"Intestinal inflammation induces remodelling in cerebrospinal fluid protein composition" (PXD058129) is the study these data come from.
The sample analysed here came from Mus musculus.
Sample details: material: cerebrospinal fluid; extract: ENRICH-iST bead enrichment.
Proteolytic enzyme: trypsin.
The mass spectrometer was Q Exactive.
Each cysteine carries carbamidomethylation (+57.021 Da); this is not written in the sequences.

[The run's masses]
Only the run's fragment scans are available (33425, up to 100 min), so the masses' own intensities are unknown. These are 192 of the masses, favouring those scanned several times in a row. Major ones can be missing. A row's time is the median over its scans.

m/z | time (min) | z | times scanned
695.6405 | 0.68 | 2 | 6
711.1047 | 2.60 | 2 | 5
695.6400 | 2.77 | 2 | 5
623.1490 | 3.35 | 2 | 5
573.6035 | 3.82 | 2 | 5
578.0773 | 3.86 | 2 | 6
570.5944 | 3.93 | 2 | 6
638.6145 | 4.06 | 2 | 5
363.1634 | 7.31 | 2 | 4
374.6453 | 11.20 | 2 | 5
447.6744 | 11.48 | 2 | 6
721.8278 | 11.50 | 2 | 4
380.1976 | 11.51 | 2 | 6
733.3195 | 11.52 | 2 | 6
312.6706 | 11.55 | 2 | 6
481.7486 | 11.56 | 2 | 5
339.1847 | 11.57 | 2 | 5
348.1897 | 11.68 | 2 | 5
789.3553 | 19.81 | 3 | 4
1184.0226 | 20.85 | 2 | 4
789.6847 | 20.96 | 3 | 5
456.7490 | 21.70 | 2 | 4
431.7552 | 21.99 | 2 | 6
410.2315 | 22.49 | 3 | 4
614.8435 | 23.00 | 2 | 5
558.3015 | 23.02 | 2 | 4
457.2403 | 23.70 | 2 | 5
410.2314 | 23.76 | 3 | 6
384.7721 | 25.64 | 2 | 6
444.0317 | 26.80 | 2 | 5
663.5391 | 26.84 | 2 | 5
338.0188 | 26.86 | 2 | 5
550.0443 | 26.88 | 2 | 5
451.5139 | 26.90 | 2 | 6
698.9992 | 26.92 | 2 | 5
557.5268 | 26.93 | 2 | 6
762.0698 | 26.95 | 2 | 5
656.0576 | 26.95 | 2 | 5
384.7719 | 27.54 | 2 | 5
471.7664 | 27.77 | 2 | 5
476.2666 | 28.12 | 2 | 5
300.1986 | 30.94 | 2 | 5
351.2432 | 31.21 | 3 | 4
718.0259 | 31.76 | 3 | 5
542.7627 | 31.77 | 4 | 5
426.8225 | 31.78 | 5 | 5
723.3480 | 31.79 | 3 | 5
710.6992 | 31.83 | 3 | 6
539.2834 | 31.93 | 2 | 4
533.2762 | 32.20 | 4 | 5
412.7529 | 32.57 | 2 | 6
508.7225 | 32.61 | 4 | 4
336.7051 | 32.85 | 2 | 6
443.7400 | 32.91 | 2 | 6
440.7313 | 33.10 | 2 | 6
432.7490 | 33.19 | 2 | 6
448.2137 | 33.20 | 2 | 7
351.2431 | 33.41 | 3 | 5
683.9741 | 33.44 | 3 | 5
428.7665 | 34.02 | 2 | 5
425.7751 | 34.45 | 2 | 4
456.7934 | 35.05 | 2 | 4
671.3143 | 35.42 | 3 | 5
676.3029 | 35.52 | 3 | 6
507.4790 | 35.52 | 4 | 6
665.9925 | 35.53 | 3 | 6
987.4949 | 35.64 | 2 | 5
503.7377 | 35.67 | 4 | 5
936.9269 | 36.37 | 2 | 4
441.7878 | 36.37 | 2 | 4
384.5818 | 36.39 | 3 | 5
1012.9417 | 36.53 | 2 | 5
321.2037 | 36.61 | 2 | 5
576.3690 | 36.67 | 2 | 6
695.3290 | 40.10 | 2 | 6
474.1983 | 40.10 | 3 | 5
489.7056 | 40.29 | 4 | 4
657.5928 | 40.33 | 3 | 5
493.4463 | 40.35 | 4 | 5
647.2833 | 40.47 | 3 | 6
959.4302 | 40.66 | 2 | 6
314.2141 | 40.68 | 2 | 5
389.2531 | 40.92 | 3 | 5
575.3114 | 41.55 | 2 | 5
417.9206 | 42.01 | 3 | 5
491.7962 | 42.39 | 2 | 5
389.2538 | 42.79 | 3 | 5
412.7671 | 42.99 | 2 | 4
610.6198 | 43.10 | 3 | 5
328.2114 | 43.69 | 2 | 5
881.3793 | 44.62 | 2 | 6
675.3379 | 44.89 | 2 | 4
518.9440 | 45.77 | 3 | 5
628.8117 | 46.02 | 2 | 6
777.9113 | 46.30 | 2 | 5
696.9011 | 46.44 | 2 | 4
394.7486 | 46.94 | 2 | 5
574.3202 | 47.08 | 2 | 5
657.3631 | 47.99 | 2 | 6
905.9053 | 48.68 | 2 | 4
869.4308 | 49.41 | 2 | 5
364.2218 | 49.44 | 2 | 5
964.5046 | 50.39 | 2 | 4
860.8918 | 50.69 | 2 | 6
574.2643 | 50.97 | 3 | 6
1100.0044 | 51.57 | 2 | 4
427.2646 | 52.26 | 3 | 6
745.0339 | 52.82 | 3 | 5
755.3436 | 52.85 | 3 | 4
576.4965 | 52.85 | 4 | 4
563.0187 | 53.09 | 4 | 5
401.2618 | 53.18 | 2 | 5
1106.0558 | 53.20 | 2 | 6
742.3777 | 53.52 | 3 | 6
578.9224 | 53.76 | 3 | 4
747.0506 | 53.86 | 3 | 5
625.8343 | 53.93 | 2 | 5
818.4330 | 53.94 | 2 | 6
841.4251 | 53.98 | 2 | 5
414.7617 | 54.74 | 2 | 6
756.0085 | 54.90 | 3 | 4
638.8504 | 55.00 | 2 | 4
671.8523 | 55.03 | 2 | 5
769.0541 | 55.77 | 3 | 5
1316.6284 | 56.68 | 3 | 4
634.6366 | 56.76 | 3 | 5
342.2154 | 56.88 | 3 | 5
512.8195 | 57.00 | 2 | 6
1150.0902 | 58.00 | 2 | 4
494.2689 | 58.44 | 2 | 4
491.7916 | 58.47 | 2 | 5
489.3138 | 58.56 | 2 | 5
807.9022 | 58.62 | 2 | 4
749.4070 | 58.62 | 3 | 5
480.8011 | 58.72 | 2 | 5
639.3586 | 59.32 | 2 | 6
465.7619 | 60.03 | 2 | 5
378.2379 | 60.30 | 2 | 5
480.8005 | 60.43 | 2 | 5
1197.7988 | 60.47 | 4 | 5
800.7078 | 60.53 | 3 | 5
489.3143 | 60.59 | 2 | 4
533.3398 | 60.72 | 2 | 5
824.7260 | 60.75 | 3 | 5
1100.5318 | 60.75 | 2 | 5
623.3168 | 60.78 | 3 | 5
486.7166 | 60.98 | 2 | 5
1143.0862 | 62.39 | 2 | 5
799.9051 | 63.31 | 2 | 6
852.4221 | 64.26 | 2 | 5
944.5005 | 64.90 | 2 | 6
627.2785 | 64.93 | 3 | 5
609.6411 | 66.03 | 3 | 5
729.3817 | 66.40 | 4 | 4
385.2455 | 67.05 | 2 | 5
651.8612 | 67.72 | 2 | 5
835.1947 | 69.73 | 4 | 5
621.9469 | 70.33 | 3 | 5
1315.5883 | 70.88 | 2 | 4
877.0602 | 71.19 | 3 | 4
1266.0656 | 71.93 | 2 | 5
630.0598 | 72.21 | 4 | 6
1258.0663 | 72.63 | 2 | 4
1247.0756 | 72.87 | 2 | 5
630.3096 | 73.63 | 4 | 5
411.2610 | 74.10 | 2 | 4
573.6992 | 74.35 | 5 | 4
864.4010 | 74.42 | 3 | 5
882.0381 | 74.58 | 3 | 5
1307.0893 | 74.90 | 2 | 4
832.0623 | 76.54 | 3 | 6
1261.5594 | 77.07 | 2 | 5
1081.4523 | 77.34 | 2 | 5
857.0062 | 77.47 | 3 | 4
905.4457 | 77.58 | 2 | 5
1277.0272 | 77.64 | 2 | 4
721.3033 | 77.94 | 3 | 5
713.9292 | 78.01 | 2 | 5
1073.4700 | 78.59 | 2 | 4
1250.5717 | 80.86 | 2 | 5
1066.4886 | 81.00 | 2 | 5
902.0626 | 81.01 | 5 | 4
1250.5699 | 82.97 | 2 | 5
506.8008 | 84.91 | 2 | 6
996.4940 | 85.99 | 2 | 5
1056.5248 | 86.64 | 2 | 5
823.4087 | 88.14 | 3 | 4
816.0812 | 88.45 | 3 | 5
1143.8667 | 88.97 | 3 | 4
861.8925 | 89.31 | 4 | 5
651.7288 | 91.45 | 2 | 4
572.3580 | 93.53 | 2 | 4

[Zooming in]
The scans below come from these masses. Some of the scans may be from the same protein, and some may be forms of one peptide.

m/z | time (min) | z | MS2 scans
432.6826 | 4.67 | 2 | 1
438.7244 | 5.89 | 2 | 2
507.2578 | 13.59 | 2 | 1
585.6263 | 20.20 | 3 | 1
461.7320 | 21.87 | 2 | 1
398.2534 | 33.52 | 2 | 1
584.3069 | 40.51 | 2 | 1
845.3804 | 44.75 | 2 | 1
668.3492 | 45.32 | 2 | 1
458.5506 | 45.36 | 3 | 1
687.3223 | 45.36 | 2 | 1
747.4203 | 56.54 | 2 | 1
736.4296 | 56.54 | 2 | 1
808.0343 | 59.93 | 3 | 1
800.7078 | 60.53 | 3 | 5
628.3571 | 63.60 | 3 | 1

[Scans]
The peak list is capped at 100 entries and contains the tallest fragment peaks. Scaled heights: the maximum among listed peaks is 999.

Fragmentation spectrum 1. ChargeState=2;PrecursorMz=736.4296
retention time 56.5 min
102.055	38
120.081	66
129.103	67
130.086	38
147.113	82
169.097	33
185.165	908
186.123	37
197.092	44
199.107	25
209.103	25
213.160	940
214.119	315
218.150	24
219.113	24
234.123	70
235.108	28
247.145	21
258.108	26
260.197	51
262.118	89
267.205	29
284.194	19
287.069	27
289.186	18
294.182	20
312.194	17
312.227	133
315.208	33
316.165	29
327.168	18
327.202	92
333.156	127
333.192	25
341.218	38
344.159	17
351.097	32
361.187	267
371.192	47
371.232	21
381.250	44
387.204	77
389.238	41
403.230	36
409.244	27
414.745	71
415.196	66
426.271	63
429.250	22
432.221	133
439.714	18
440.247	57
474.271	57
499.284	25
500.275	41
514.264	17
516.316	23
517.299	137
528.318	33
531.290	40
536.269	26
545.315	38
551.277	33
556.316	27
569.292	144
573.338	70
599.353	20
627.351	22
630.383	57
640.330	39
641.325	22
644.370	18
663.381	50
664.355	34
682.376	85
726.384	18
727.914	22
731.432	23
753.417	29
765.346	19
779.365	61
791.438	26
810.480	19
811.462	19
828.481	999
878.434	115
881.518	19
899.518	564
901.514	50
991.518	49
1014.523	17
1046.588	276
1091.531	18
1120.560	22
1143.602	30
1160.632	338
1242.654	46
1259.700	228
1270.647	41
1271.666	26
Marked peaks:
147.113,y1 +K
260.197,y2 +I
389.238,y3 +E
517.299,y4 +Q
630.383,y5 +I
731.432,y6 +T
828.481,y7 +P
414.745,y7(2+)
899.518,y8 +A
1046.588,y9 +F
1160.632,y10 +N
1259.700,y11 +V
213.160,b2 +VI
312.227,b3 +V
426.271,b4 +N
573.338,b5 +F
644.370,b6 +A
129.103,y1-H2O
130.086,y1-NH3
371.232,y3-H2O
499.284,y4-H2O
500.275,y4-NH3
811.462,y7-NH3
1143.602,y10-NH3
409.244,b4-NH3
556.316,b5-NH3
627.351,b6-NH3
185.165,a2
727.914,prec-NH3(2+)
169.097,AP internal
186.123,VN-CO internal
199.107,PT internal
214.119,VN internal
219.113,FA internal
234.123,NF-CO internal
258.108,QE internal
262.118,NF internal
294.182,PTI-H2O internal
312.194,PTI internal
316.165,FAP internal
327.202,IVN internal
333.156,NFA internal
361.187,VNF internal
371.192,IQE internal
432.221,VNFA internal
440.247,PTIQ internal
474.271,IVNF internal
569.292,PTIQE internal
682.376,PTIQEI internal
102.055,immonium E
120.081,immonium F
Peptide matches:
* VIVNFAPTIQEIK: high
From: Neuronal growth regulator 1 (Negr1, Q80Z24)

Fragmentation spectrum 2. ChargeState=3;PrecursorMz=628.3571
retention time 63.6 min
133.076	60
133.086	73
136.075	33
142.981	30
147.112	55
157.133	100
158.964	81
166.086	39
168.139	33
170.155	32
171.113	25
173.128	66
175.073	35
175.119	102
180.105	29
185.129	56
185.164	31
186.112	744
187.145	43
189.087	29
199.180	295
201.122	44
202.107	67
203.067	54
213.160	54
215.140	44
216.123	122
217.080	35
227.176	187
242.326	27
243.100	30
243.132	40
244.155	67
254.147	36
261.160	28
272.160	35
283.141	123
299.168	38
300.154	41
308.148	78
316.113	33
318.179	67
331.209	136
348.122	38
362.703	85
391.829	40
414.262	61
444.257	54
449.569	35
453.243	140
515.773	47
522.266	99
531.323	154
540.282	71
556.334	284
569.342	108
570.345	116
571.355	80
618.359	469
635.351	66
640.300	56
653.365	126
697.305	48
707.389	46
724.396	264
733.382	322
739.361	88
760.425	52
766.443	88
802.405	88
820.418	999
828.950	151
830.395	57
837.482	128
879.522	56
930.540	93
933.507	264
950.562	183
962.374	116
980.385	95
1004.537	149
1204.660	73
Marked peaks:
175.119,y1 +R
331.209,y3 +GV
531.323,y5 +SI
618.359,y6 +S
733.382,y7 +D
820.418,y8 +S
933.507,y9 +I
1004.537,y10 +A
1204.660,y12 +SL
828.950,y17(2+)
227.176,b2 +LL
766.443,b8
879.522,b9 +L
950.562,b10 +A
802.405,y8-H2O
199.180,a2
157.133,LA-CO internal
171.113,GL internal
173.128,LS-CO internal
175.073,SS internal
185.129,LA internal
201.122,LS internal
203.067,SD internal
272.160,SLA internal
283.141,PGQ internal
453.243,PGQGL internal
Peptide matches:
* LLPGQGLSLAISDSSIGVR: high
From: Lipopolysaccharide-binding protein (Lbp, Q61805)

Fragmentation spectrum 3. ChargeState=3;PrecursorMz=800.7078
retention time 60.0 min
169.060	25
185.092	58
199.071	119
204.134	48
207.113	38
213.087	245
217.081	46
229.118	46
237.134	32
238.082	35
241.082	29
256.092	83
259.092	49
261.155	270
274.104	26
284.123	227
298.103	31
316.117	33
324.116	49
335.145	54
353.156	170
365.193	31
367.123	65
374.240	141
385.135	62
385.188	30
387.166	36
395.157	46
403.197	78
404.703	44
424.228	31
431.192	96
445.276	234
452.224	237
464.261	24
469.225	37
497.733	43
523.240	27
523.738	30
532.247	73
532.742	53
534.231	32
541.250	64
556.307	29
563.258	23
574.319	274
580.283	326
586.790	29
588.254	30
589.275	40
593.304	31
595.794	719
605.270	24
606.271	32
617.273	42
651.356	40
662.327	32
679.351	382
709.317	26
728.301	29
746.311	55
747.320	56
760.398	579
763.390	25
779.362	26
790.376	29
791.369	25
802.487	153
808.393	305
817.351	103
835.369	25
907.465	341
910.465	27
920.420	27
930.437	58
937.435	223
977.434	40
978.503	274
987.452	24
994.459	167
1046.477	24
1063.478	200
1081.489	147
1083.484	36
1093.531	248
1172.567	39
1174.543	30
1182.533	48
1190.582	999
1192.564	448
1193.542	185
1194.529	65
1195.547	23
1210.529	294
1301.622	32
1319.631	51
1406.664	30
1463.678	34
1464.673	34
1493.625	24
Marked peaks:
204.134,y2 +GK
261.155,y3 +G
374.240,y4 +L
445.276,y5 +A
574.319,y6 +E
760.398,y7 +W
907.465,y8 +F
978.503,y9 +A
1093.531,y10 +D
1190.582,y11 +P
595.794,y11(2+)
1319.631,y12 +E
1406.664,y13 +S
1463.678,y14 +G
353.156,b3 +SQH
452.224,b4 +V
580.283,b5 +Q
679.351,b6 +V
808.393,b7 +E
404.703,b7(2+)
937.435,b8 +E
469.225,b8(2+)
994.459,b9 +G
497.733,b9(2+)
1081.489,b10 +S
541.250,b10(2+)
1210.529,b11 +E
747.320,b14(2+) +PDA
556.307,y6-H2O
1172.567,y11-H2O
586.790,y11-H2O(2+)
1301.622,y12-H2O
199.071,b2-NH3
335.145,b3-H2O
563.258,b5-NH3
662.327,b6-NH3
790.376,b7-H2O
791.369,b7-NH3
977.434,b9-NH3
1063.478,b10-H2O
532.247,b10-H2O(2+)
424.228,a4
651.356,a6
1182.533,a11
185.092,PD-CO internal
213.087,PD internal
217.081,SE internal
229.118,VE internal
237.134,HV internal
241.082,EE-H2O internal
256.092,EGS-H2O internal
259.092,EE internal
274.104,EGS internal
284.123,PDA internal
365.193,QHV internal
387.166,WEA internal
431.192,PDAF internal
464.261,HVQV internal
534.231,AFWE internal
617.273,PDAFW internal
746.311,PDAFWE internal
1464.673,y14 isotope
Peptide matches:
* SQHVQVEEGSEPDAFWEALGGK: high
From: Gelsolin (Gsn, P13020)

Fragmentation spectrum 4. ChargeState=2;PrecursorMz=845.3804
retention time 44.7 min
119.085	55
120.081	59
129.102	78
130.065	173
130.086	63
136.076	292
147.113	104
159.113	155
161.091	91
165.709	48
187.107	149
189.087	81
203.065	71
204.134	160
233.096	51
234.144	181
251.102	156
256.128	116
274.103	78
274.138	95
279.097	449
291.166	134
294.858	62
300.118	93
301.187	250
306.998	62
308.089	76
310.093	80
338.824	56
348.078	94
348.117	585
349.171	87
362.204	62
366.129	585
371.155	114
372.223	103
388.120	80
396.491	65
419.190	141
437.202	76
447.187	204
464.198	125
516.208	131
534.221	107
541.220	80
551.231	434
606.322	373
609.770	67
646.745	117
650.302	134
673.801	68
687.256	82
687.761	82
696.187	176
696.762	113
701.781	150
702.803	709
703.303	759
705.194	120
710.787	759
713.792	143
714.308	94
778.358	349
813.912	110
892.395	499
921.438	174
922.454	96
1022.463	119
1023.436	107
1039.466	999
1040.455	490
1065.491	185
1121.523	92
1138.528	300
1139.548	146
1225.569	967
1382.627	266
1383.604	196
Marked peaks:
147.113,y1 +K
234.144,y2 +S
349.171,y3 +D
464.198,y4 +D
551.231,y5 +S
650.302,y6 +V
778.358,y8 +GA
892.395,y9 +N
1039.466,y10 +F
1138.528,y11 +V
1225.569,y12 +S
279.097,b2 +YD
366.129,b3 +S
129.102,y1-H2O
130.086,y1-NH3
348.117,b3-H2O
447.187,b4-H2O
534.221,b5-H2O
1022.463,b10-H2O
1023.436,b10-NH3
1121.523,b11-H2O
251.102,a2
159.113,SV-CO internal
187.107,SV internal
203.065,DS internal
256.128,SVS-H2O internal
274.138,SVS internal
120.081,immonium F
136.076,immonium Y
Peptide matches:
* YDSVSVFNGAVSDDSK: high
From: Procollagen C-endopeptidase enhancer 1 (Pcolce, Q61398)

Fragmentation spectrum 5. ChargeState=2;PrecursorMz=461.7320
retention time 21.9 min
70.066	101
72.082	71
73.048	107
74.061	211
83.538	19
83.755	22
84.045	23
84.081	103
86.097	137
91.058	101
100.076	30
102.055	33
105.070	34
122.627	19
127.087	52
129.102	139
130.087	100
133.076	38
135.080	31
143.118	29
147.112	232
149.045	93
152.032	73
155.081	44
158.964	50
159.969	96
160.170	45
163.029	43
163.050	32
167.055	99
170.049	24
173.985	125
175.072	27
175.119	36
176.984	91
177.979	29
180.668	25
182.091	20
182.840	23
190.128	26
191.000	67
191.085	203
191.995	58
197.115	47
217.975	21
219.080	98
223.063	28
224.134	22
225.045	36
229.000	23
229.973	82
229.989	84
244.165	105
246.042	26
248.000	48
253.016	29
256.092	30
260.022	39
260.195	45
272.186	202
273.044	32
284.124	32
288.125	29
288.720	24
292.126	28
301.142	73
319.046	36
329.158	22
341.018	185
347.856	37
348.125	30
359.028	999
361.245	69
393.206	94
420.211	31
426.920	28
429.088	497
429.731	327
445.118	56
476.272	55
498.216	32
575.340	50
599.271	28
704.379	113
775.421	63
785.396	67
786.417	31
Marked peaks:
147.112,y1 +K
260.195,y2 +L
361.245,y3 +T
476.272,y4 +D
575.340,y5 +V
704.379,y6 +E
775.421,y7 +A
219.080,b2 +M(+15.99)A
348.125,b3 +E
129.102,y1-H2O
130.087,y1-NH3
155.081,b2-CH4SO
284.124,b3-CH4SO
498.216,b5-CH4SO
599.271,b6-CH4SO
191.085,a2
429.731,prec-CH4SO(2+)
72.082,immonium V
74.061,immonium T
84.045,immonium E-H2O
84.081,immonium K-NH3
86.097,immonium L/I
102.055,immonium E
Peptide matches:
* M(+15.99)AEVDTLK: high
From: 4Cytl1 protein (Cytl1, Q0VG51)

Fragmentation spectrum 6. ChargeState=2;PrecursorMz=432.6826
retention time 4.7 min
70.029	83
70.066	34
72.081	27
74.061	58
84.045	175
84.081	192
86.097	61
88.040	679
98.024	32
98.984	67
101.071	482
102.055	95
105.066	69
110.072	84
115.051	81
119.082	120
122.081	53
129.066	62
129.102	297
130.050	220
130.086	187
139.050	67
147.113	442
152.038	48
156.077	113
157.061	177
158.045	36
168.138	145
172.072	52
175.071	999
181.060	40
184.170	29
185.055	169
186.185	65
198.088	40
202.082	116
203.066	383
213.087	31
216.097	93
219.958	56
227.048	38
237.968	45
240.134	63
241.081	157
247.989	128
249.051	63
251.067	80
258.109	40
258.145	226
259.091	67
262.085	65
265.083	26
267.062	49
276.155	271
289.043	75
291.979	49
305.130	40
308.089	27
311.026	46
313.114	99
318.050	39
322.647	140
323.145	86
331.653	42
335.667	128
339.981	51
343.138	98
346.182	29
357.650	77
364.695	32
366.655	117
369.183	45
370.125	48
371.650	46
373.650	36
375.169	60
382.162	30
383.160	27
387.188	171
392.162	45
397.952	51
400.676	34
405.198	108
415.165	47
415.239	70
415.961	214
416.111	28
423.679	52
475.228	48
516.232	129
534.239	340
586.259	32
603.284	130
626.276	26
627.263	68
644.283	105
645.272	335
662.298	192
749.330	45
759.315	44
Marked peaks:
147.113,y1 +K
276.155,y2 +E
405.198,y3 +E
534.239,y4 +E
662.298,y5 +Q
331.653,y5(2+)
749.330,y6 +S
375.169,y6(2+)
203.066,b2 +DS
129.102,y1-H2O
130.086,y1-NH3
258.145,y2-H2O
387.188,y3-H2O
516.232,y4-H2O
644.283,y5-H2O
645.272,y5-NH3
322.647,y5-H2O(2+)
366.655,y6-NH3(2+)
185.055,b2-H2O
313.114,b3-H2O
88.040,a1
175.071,a2
423.679,prec-H2O(2+)
198.088,SQ-H2O internal
216.097,SQ internal
241.081,EE-H2O internal
258.109,QE internal
259.091,EE internal
84.045,immonium E-H2O
84.081,immonium K-NH3
101.071,immonium Q
102.055,immonium E
Peptide matches:
* DSQEEEK: high
From: Gelsolin (Gsn, P13020)

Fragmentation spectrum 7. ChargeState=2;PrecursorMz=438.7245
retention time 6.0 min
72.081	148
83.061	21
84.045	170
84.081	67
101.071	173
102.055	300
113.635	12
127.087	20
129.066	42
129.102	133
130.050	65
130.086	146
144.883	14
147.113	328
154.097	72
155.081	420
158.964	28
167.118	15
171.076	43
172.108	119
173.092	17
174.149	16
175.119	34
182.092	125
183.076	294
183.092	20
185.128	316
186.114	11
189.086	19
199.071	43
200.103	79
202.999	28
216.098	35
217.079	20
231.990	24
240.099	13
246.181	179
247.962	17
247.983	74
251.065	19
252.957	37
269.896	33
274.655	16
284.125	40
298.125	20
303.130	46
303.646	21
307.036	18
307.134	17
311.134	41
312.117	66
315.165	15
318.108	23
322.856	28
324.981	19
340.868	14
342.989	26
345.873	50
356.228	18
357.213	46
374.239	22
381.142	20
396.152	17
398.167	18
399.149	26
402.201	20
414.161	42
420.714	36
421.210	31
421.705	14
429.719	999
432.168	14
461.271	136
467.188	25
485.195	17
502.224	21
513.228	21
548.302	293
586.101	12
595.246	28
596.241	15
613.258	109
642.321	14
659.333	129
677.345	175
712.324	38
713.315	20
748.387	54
Marked peaks:
147.113,y1 +K
246.181,y2 +V
374.239,y3 +Q
461.271,y4 +S
548.302,y5 +S
274.655,y5(2+)
677.345,y6 +E
748.387,y7 +A
200.103,b2 +QA
129.102,y1-H2O
130.086,y1-NH3
356.228,y3-H2O
357.213,y3-NH3
659.333,y6-H2O
182.092,b2-H2O
183.076,b2-NH3
311.134,b3-H2O
312.117,b3-NH3
398.167,b4-H2O
399.149,b4-NH3
485.195,b5-H2O
613.258,b6-H2O
712.324,b7-H2O
713.315,b7-NH3
101.071,a1
172.108,a2
429.719,prec-H2O(2+)
216.098,SQ internal
303.130,SSQ internal
315.165,SQV internal
402.201,SSQV internal
72.081,immonium V
84.045,immonium E-H2O
84.081,immonium K-NH3
102.055,immonium E
Peptide matches:
* QAESSQVK: high
From: Kininogen, LMW (Q7M084)

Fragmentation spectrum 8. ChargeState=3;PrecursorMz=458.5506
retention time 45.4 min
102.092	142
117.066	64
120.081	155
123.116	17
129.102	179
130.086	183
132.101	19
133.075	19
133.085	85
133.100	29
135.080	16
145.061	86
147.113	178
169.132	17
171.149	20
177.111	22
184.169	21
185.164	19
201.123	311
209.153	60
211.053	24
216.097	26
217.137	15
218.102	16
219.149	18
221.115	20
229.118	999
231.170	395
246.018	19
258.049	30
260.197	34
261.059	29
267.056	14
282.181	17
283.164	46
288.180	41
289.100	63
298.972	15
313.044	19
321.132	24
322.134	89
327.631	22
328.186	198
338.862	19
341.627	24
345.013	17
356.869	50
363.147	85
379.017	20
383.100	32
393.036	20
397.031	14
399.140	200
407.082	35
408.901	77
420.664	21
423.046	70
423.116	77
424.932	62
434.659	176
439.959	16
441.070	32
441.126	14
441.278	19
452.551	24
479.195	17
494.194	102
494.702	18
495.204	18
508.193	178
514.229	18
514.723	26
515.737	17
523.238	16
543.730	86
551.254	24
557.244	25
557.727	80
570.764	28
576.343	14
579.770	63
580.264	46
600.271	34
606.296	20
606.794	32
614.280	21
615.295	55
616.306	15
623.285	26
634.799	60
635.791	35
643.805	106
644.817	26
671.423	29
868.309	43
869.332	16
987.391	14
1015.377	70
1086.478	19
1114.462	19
Marked peaks:
147.113,y1 +K
260.197,y2 +L
523.238,y9(2+)
615.295,y11(2+) +AL
643.805,y12(2+) +G
145.061,b2 +SG
216.097,b3 +A
868.309,b9
1015.377,b10 +F
129.102,y1-H2O
130.086,y1-NH3
514.229,y9-H2O(2+)
514.723,y9-NH3(2+)
634.799,y12-H2O(2+)
117.066,a2
452.551,prec-H2O(3+)
120.081,immonium F
Peptide matches:
* SGALNSNDAFVLK plus a calcium ion in place of two protons (+37.947 Da), site not determined: fairly high
From: Gelsolin (Gsn, P13020)

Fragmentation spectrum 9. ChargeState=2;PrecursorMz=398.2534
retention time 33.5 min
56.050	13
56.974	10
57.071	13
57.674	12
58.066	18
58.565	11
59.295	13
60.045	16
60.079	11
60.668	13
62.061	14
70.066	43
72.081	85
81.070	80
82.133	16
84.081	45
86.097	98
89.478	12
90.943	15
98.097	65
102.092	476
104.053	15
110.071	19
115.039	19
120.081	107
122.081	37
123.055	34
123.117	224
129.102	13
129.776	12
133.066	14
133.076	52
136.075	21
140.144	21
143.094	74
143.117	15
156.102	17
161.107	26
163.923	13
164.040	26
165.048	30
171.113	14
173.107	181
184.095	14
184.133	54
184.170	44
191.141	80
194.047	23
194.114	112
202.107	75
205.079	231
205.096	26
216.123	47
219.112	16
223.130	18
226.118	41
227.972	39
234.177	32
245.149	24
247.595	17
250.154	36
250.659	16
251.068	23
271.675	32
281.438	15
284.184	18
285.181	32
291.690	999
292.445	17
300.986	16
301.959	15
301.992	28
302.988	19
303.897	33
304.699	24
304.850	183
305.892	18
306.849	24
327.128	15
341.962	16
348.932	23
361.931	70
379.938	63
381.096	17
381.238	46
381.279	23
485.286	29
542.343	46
Marked peaks: none made
Peptide matches: unassigned

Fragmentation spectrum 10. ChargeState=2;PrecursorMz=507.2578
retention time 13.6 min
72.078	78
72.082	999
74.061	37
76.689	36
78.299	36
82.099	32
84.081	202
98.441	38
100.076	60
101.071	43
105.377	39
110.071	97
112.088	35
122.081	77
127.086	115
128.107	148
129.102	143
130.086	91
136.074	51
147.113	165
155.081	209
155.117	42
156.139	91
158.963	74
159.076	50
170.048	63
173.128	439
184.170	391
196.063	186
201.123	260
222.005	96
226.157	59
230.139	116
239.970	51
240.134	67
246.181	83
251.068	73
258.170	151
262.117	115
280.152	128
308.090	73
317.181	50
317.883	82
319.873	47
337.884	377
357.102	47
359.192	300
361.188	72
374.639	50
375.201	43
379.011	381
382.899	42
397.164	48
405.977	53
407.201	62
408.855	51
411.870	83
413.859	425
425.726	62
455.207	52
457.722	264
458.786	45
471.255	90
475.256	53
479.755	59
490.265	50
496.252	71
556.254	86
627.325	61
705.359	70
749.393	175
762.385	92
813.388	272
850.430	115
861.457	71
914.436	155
Marked peaks:
147.113,y1 +K
359.192,y3 +PD
496.252,y4 +H
813.388,y7 +GM(+15.99)L
407.201,y7(2+)
914.436,y8 +T
457.722,y8(2+)
201.123,b2 +VT
129.102,y1-H2O
130.086,y1-NH3
749.393,y7-CH4SO
375.201,y7-CH4SO(2+)
425.726,y8-CH4SO(2+)
240.134,b3-H2O
173.128,a2
475.256,prec-CH4SO(2+)
455.207,GM(+15.99)LH internal
72.082,immonium V
74.061,immonium T
84.081,immonium K-NH3
110.071,immonium H
Peptide matches:
* VTGM(+15.99)LHPDK: high
From: Lipopolysaccharide-binding protein (Lbp, Q61805)

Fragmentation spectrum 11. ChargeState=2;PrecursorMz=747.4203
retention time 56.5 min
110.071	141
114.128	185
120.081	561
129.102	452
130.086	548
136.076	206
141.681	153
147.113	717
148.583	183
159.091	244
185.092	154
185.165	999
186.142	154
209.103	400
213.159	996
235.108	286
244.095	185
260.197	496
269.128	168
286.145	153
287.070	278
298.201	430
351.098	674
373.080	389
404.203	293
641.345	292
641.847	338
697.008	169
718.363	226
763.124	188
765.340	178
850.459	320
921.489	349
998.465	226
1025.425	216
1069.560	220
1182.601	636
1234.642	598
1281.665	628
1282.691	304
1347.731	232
Against scan 1, the neutral mass is about 21.98 Da heavier. Recurring here: scan 1's b2, y1 and y2. Moved by the same mass: scan 1's y7 to 850.459, y8 to 921.489, y10 to 1182.601, y11 to 1281.665.
Marked peaks:
147.113,y1 +K
260.197,y2 +I
850.459,y7
921.489,y8 +A
1182.601,y10 +NF
1281.665,y11 +V
641.345,y11(2+)
213.159,b2 +VI
1234.642,b11
1347.731,b12 +I
129.102,y1-H2O
130.086,y1-NH3
185.165,a2
120.081,immonium F
641.847,y11(2+) isotope
Peptide matches:
* VIVNFAPTIQEIK with a sodium ion in place of a proton (+21.982 Da); the site is not settled: fairly high
From: Neuronal growth regulator 1 (Negr1, Q80Z24)

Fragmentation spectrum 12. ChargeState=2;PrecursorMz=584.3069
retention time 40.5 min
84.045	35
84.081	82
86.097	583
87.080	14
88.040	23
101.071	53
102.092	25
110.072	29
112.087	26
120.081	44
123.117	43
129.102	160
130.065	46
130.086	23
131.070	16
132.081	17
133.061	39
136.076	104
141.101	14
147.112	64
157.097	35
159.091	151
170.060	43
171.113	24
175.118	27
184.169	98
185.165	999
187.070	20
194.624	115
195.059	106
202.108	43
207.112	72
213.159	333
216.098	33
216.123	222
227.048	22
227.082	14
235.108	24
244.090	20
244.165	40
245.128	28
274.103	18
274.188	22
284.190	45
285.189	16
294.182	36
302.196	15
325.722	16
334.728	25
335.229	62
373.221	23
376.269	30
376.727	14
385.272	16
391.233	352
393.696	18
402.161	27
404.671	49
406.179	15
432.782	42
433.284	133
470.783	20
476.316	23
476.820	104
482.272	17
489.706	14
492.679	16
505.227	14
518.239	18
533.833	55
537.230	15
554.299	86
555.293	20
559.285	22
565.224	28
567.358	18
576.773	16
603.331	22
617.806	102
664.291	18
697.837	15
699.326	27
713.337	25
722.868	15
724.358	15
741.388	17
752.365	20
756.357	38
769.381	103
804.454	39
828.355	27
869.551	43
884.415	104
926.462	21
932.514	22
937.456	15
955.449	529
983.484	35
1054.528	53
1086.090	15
Marked peaks:
147.112,y1 +K
294.182,y2 +F
391.233,y3 +P
554.299,y4 +Y
769.381,y6 +SQ
884.415,y7 +D
955.449,y8 +A
1054.528,y9 +V
213.159,b2 +LV
129.102,y1-H2O
130.086,y1-NH3
373.221,y3-H2O
752.365,y6-NH3
185.165,a2
171.113,VA internal
187.070,AD internal
216.098,SQ internal
245.128,PF internal
274.103,ADS internal
402.161,ADSQ internal
84.045,immonium Q-NH3
84.081,immonium K-NH3
86.097,immonium L/I
88.040,immonium D
101.071,immonium Q
120.081,immonium F
136.076,immonium Y
Peptide matches:
* LVADSQYPFK: high
From: Cathepsin O (Ctso, Q8BM88)

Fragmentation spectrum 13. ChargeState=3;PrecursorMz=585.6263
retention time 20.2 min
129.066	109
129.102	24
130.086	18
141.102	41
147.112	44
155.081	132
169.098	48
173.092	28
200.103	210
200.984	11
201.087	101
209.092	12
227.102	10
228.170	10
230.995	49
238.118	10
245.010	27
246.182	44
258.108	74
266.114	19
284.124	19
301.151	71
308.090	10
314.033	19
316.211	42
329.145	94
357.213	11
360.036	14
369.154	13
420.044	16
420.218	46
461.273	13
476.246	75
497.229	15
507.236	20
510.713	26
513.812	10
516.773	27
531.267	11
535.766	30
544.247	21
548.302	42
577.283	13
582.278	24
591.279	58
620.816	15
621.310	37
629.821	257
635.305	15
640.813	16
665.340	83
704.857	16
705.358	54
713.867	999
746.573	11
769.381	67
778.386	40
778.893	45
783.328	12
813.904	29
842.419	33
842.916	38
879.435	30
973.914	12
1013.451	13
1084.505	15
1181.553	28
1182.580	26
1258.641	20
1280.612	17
Against scan 7, this peptide measures about 878.42 Da heavier. Shared peaks include that scan's y1, y2, y4 and y5. Moved by the same mass, divided by the ion's charge: scan 7's y5(2+) to 713.867 (y13(2+) here).
Marked peaks:
147.112,y1 +K
246.182,y2 +V
461.273,y4 +SQ
548.302,y5 +S
516.773,y9(2+)
1258.641,y11 +PE
629.821,y11(2+)
665.340,y12(2+) +A
713.867,y13(2+) +P
778.386,y14(2+) +E
813.904,y15(2+) +A
842.419,y16(2+) +G
129.066,b2 +AG
200.103,b3 +A
329.145,b4 +E
497.229,b6 +PA
879.435,b9 +PER
129.102,y1-H2O
130.086,y1-NH3
228.170,y2-H2O
357.213,y3-NH3
620.816,y11-H2O(2+)
621.310,y11-NH3(2+)
704.857,y13-H2O(2+)
705.358,y13-NH3(2+)
769.381,y14-H2O(2+)
301.151,a4
141.102,PA-CO internal
169.098,PA internal
173.092,AE-CO internal
201.087,AE internal
209.092,EP-H2O internal
227.102,EP internal
258.108,GAE internal
778.893,y14(2+) isotope
842.916,y16(2+) isotope
Peptide matches:
* AGAEPAPERQAESSQVK: high
From: Kininogen, LMW (Q7M084)

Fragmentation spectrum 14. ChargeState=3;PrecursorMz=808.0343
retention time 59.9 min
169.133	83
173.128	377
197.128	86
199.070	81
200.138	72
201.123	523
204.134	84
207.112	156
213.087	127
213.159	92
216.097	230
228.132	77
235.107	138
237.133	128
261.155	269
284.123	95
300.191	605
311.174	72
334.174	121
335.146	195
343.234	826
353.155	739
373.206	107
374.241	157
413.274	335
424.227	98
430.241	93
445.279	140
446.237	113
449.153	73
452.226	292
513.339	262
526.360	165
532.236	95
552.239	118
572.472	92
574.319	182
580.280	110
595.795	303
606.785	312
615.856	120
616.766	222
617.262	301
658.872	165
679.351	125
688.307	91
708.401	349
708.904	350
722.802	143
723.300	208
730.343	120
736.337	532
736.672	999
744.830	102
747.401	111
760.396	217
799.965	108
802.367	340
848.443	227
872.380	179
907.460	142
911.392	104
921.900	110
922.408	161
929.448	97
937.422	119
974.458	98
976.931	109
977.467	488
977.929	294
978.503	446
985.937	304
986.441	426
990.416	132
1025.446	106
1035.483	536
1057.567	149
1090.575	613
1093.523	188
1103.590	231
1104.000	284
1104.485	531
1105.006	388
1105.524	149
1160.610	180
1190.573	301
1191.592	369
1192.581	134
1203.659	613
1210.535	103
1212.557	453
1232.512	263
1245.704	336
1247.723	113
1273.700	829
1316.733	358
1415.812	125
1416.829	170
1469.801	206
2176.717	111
Relative to scan 3, this peptide measures about 21.98 Da heavier. Shared peaks include that scan's y5, y6, y7, y8, y9, y10, y11 and y11(2+). Moved by the same mass: that scan's b11 to 1232.512.
Marked peaks:
204.134,y2 +GK
261.155,y3 +G
374.241,y4 +L
445.279,y5 +A
574.319,y6 +E
760.396,y7 +W
907.460,y8 +F
978.503,y9 +A
1093.523,y10 +D
1190.573,y11 +P
595.795,y11(2+)
872.380,y16(2+)
921.900,y17(2+) +V
985.937,y18(2+) +Q
1035.483,y19(2+) +V
1104.000,y20(2+) +H
736.337,y20(3+)
216.097,b2 +SQ
353.155,b3 +H
452.226,b4 +V
580.280,b5 +Q
679.351,b6 +V
937.422,b8 +EE
1232.512,b11 +GSE(+21.98)
616.766,b11(2+)
722.802,b13(2+) +PD
976.931,y18-H2O(2+)
199.070,b2-NH3
335.146,b3-H2O
532.236,b10-H2O(2+)
424.227,a4
802.367,prec-NH3(3+)
228.132,LGG internal
284.123,PDA internal
617.262,b11(2+) isotope
723.300,b13(2+) isotope
736.672,y20(3+) isotope
922.408,y17(2+) isotope
986.441,y18(2+) isotope
Peptide matches:
* SQHVQVEEGSEPDAFWEALGGK plus a sodium ion in place of a proton (+21.982 Da), site not determined: fairly high
From: Gelsolin (Gsn, P13020)

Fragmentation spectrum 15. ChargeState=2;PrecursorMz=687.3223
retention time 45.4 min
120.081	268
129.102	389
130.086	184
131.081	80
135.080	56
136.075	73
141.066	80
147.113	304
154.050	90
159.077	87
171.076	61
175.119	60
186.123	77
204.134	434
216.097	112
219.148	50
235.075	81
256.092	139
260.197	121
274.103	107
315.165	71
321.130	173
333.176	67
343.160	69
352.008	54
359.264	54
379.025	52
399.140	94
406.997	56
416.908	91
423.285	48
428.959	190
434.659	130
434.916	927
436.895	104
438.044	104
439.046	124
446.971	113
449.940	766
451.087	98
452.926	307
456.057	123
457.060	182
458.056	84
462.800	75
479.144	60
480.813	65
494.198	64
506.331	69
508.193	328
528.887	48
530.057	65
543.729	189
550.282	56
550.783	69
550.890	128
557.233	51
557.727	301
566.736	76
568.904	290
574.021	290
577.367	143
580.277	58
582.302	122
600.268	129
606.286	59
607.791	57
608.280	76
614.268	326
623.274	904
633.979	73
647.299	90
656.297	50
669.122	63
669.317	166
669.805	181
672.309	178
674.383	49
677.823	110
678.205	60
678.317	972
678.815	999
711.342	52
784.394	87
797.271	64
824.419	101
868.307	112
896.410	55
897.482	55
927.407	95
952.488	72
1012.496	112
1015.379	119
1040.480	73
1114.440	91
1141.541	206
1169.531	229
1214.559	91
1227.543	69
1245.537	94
The same neutral mass as scan 8, at another charge and at about the same time. Shared peaks include that scan's b3, b9, b10, y1 and y2.
Marked peaks:
147.113,y1 +K
260.197,y2 +L
359.264,y3 +V
506.331,y4 +F
577.367,y5 +A
216.097,b3 +SGA
797.271,b8
868.307,b9 +A
1015.379,b10 +F
1114.440,b11 +V
1227.543,b12 +L
129.102,y1-H2O
130.086,y1-NH3
606.286,y11-H2O(2+)
678.317,prec-H2O(2+)
678.815,prec-NH3(2+)
315.165,LNS internal
120.081,immonium F
Peptide matches:
* SGALNSNDAFVLK + a calcium ion in place of two protons (+37.947 Da) (site open): medium
From: Gelsolin (Gsn, P13020), if the peptide is right

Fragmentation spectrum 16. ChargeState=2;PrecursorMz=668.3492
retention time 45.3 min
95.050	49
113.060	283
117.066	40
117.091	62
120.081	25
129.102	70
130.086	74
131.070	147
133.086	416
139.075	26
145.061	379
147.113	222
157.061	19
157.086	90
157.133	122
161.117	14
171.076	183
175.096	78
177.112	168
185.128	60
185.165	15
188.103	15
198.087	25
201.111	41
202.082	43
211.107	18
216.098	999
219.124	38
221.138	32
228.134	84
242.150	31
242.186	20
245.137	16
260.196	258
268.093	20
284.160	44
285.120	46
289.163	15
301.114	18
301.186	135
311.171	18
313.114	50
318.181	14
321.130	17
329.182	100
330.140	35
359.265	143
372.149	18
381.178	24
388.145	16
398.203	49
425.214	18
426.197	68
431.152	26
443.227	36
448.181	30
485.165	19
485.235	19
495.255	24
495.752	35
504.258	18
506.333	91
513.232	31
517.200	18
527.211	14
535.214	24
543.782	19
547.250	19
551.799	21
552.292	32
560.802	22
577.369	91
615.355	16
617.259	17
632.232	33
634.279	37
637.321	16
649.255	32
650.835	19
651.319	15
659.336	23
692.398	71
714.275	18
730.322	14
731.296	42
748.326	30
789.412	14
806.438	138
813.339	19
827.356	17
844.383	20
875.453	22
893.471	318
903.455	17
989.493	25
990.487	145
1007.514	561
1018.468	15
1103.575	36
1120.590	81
Against scan 8, the neutral mass is about 37.95 Da lighter. Shared peaks include that scan's b2, b3, y1 and y2. Shifted by that mass, divided by the ion's charge: that scan's y9(2+) to 504.258.
Marked peaks:
147.113,y1 +K
260.196,y2 +L
359.265,y3 +V
506.333,y4 +F
577.369,y5 +A
692.398,y6 +D
806.438,y7 +N
893.471,y8 +S
1007.514,y9 +N
504.258,y9(2+)
1120.590,y10 +L
560.802,y10(2+)
145.061,b2 +SG
216.098,b3 +A
329.182,b4 +L
443.227,b5 +N
129.102,y1-H2O
130.086,y1-NH3
242.186,y2-H2O
789.412,y7-NH3
875.453,y8-H2O
990.487,y9-NH3
495.255,y9-H2O(2+)
495.752,y9-NH3(2+)
1103.575,y10-NH3
551.799,y10-H2O(2+)
552.292,y10-NH3(2+)
198.087,b3-H2O
311.171,b4-H2O
425.214,b5-H2O
426.197,b5-NH3
513.232,b6-NH3
813.339,b9-NH3
117.066,a2
188.103,a3
301.186,a4
659.336,prec-H2O(2+)
157.133,AL-CO internal
185.128,AL internal
202.082,NS internal
228.134,LN internal
242.150,GAL internal
301.114,NDA internal
318.181,AFV internal
388.145,SNDA internal
431.152,NSND internal
448.181,NDAF internal
120.081,immonium F
Peptide matches:
* SGALNSNDAFVLK: high
From: Gelsolin (Gsn, P13020)

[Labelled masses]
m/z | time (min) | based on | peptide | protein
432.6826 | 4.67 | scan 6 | DSQEEEK | Gsn
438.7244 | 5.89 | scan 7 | QAESSQVK | Kininogen, LMW (Q7M084)
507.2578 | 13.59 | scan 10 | VTGM(+15.99)LHPDK | Lbp
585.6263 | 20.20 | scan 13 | AGAEPAPERQAESSQVK | Kininogen, LMW (Q7M084)
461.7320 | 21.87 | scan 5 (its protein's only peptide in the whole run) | M(+15.99)AEVDTLK | Cytl1 (rests on one peptide)
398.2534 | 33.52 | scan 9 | unknown | -
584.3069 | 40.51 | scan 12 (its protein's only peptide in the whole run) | LVADSQYPFK | Ctso (rests on one peptide)
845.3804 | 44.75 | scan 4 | YDSVSVFNGAVSDDSK | Pcolce
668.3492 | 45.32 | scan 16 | SGALNSNDAFVLK | Gsn
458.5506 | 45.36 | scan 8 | SGALNSNDAFVLK, carrying a calcium ion in place of two protons (+37.947 Da) at an undetermined site | Gsn
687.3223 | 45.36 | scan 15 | SGALNSNDAFVLK, carrying a calcium ion in place of two protons (+37.947 Da) at an undetermined site (uncertain) | Gsn, if the peptide is right
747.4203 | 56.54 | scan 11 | VIVNFAPTIQEIK and a sodium ion in place of a proton (+21.982 Da), position not fixed by the fragments | Negr1
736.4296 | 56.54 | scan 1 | VIVNFAPTIQEIK | Negr1
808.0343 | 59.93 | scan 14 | SQHVQVEEGSEPDAFWEALGGK + a sodium ion in place of a proton (+21.982 Da) (site open) | Gsn
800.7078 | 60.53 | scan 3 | SQHVQVEEGSEPDAFWEALGGK | Gsn
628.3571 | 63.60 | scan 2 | LLPGQGLSLAISDSSIGVR | Lbp

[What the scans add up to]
- Scans 2 and 10: 2 peptides of Lipopolysaccharide-binding protein (Lbp, Q61805). These scans cover residues 95-113 and 398-406 of its 481 residues.
- Scans 3, 6, 8, 14 and 16: 3 peptides of Gelsolin (Gsn, P13020). These scans cover residues 583-595, 625-646 and 712-718 of its 780 residues. Scan 15 may belong here too.
- Scans 7 and 13: 2 peptides of Kininogen, LMW (Q7M084). These scans cover residues 79-95 of its 95 residues.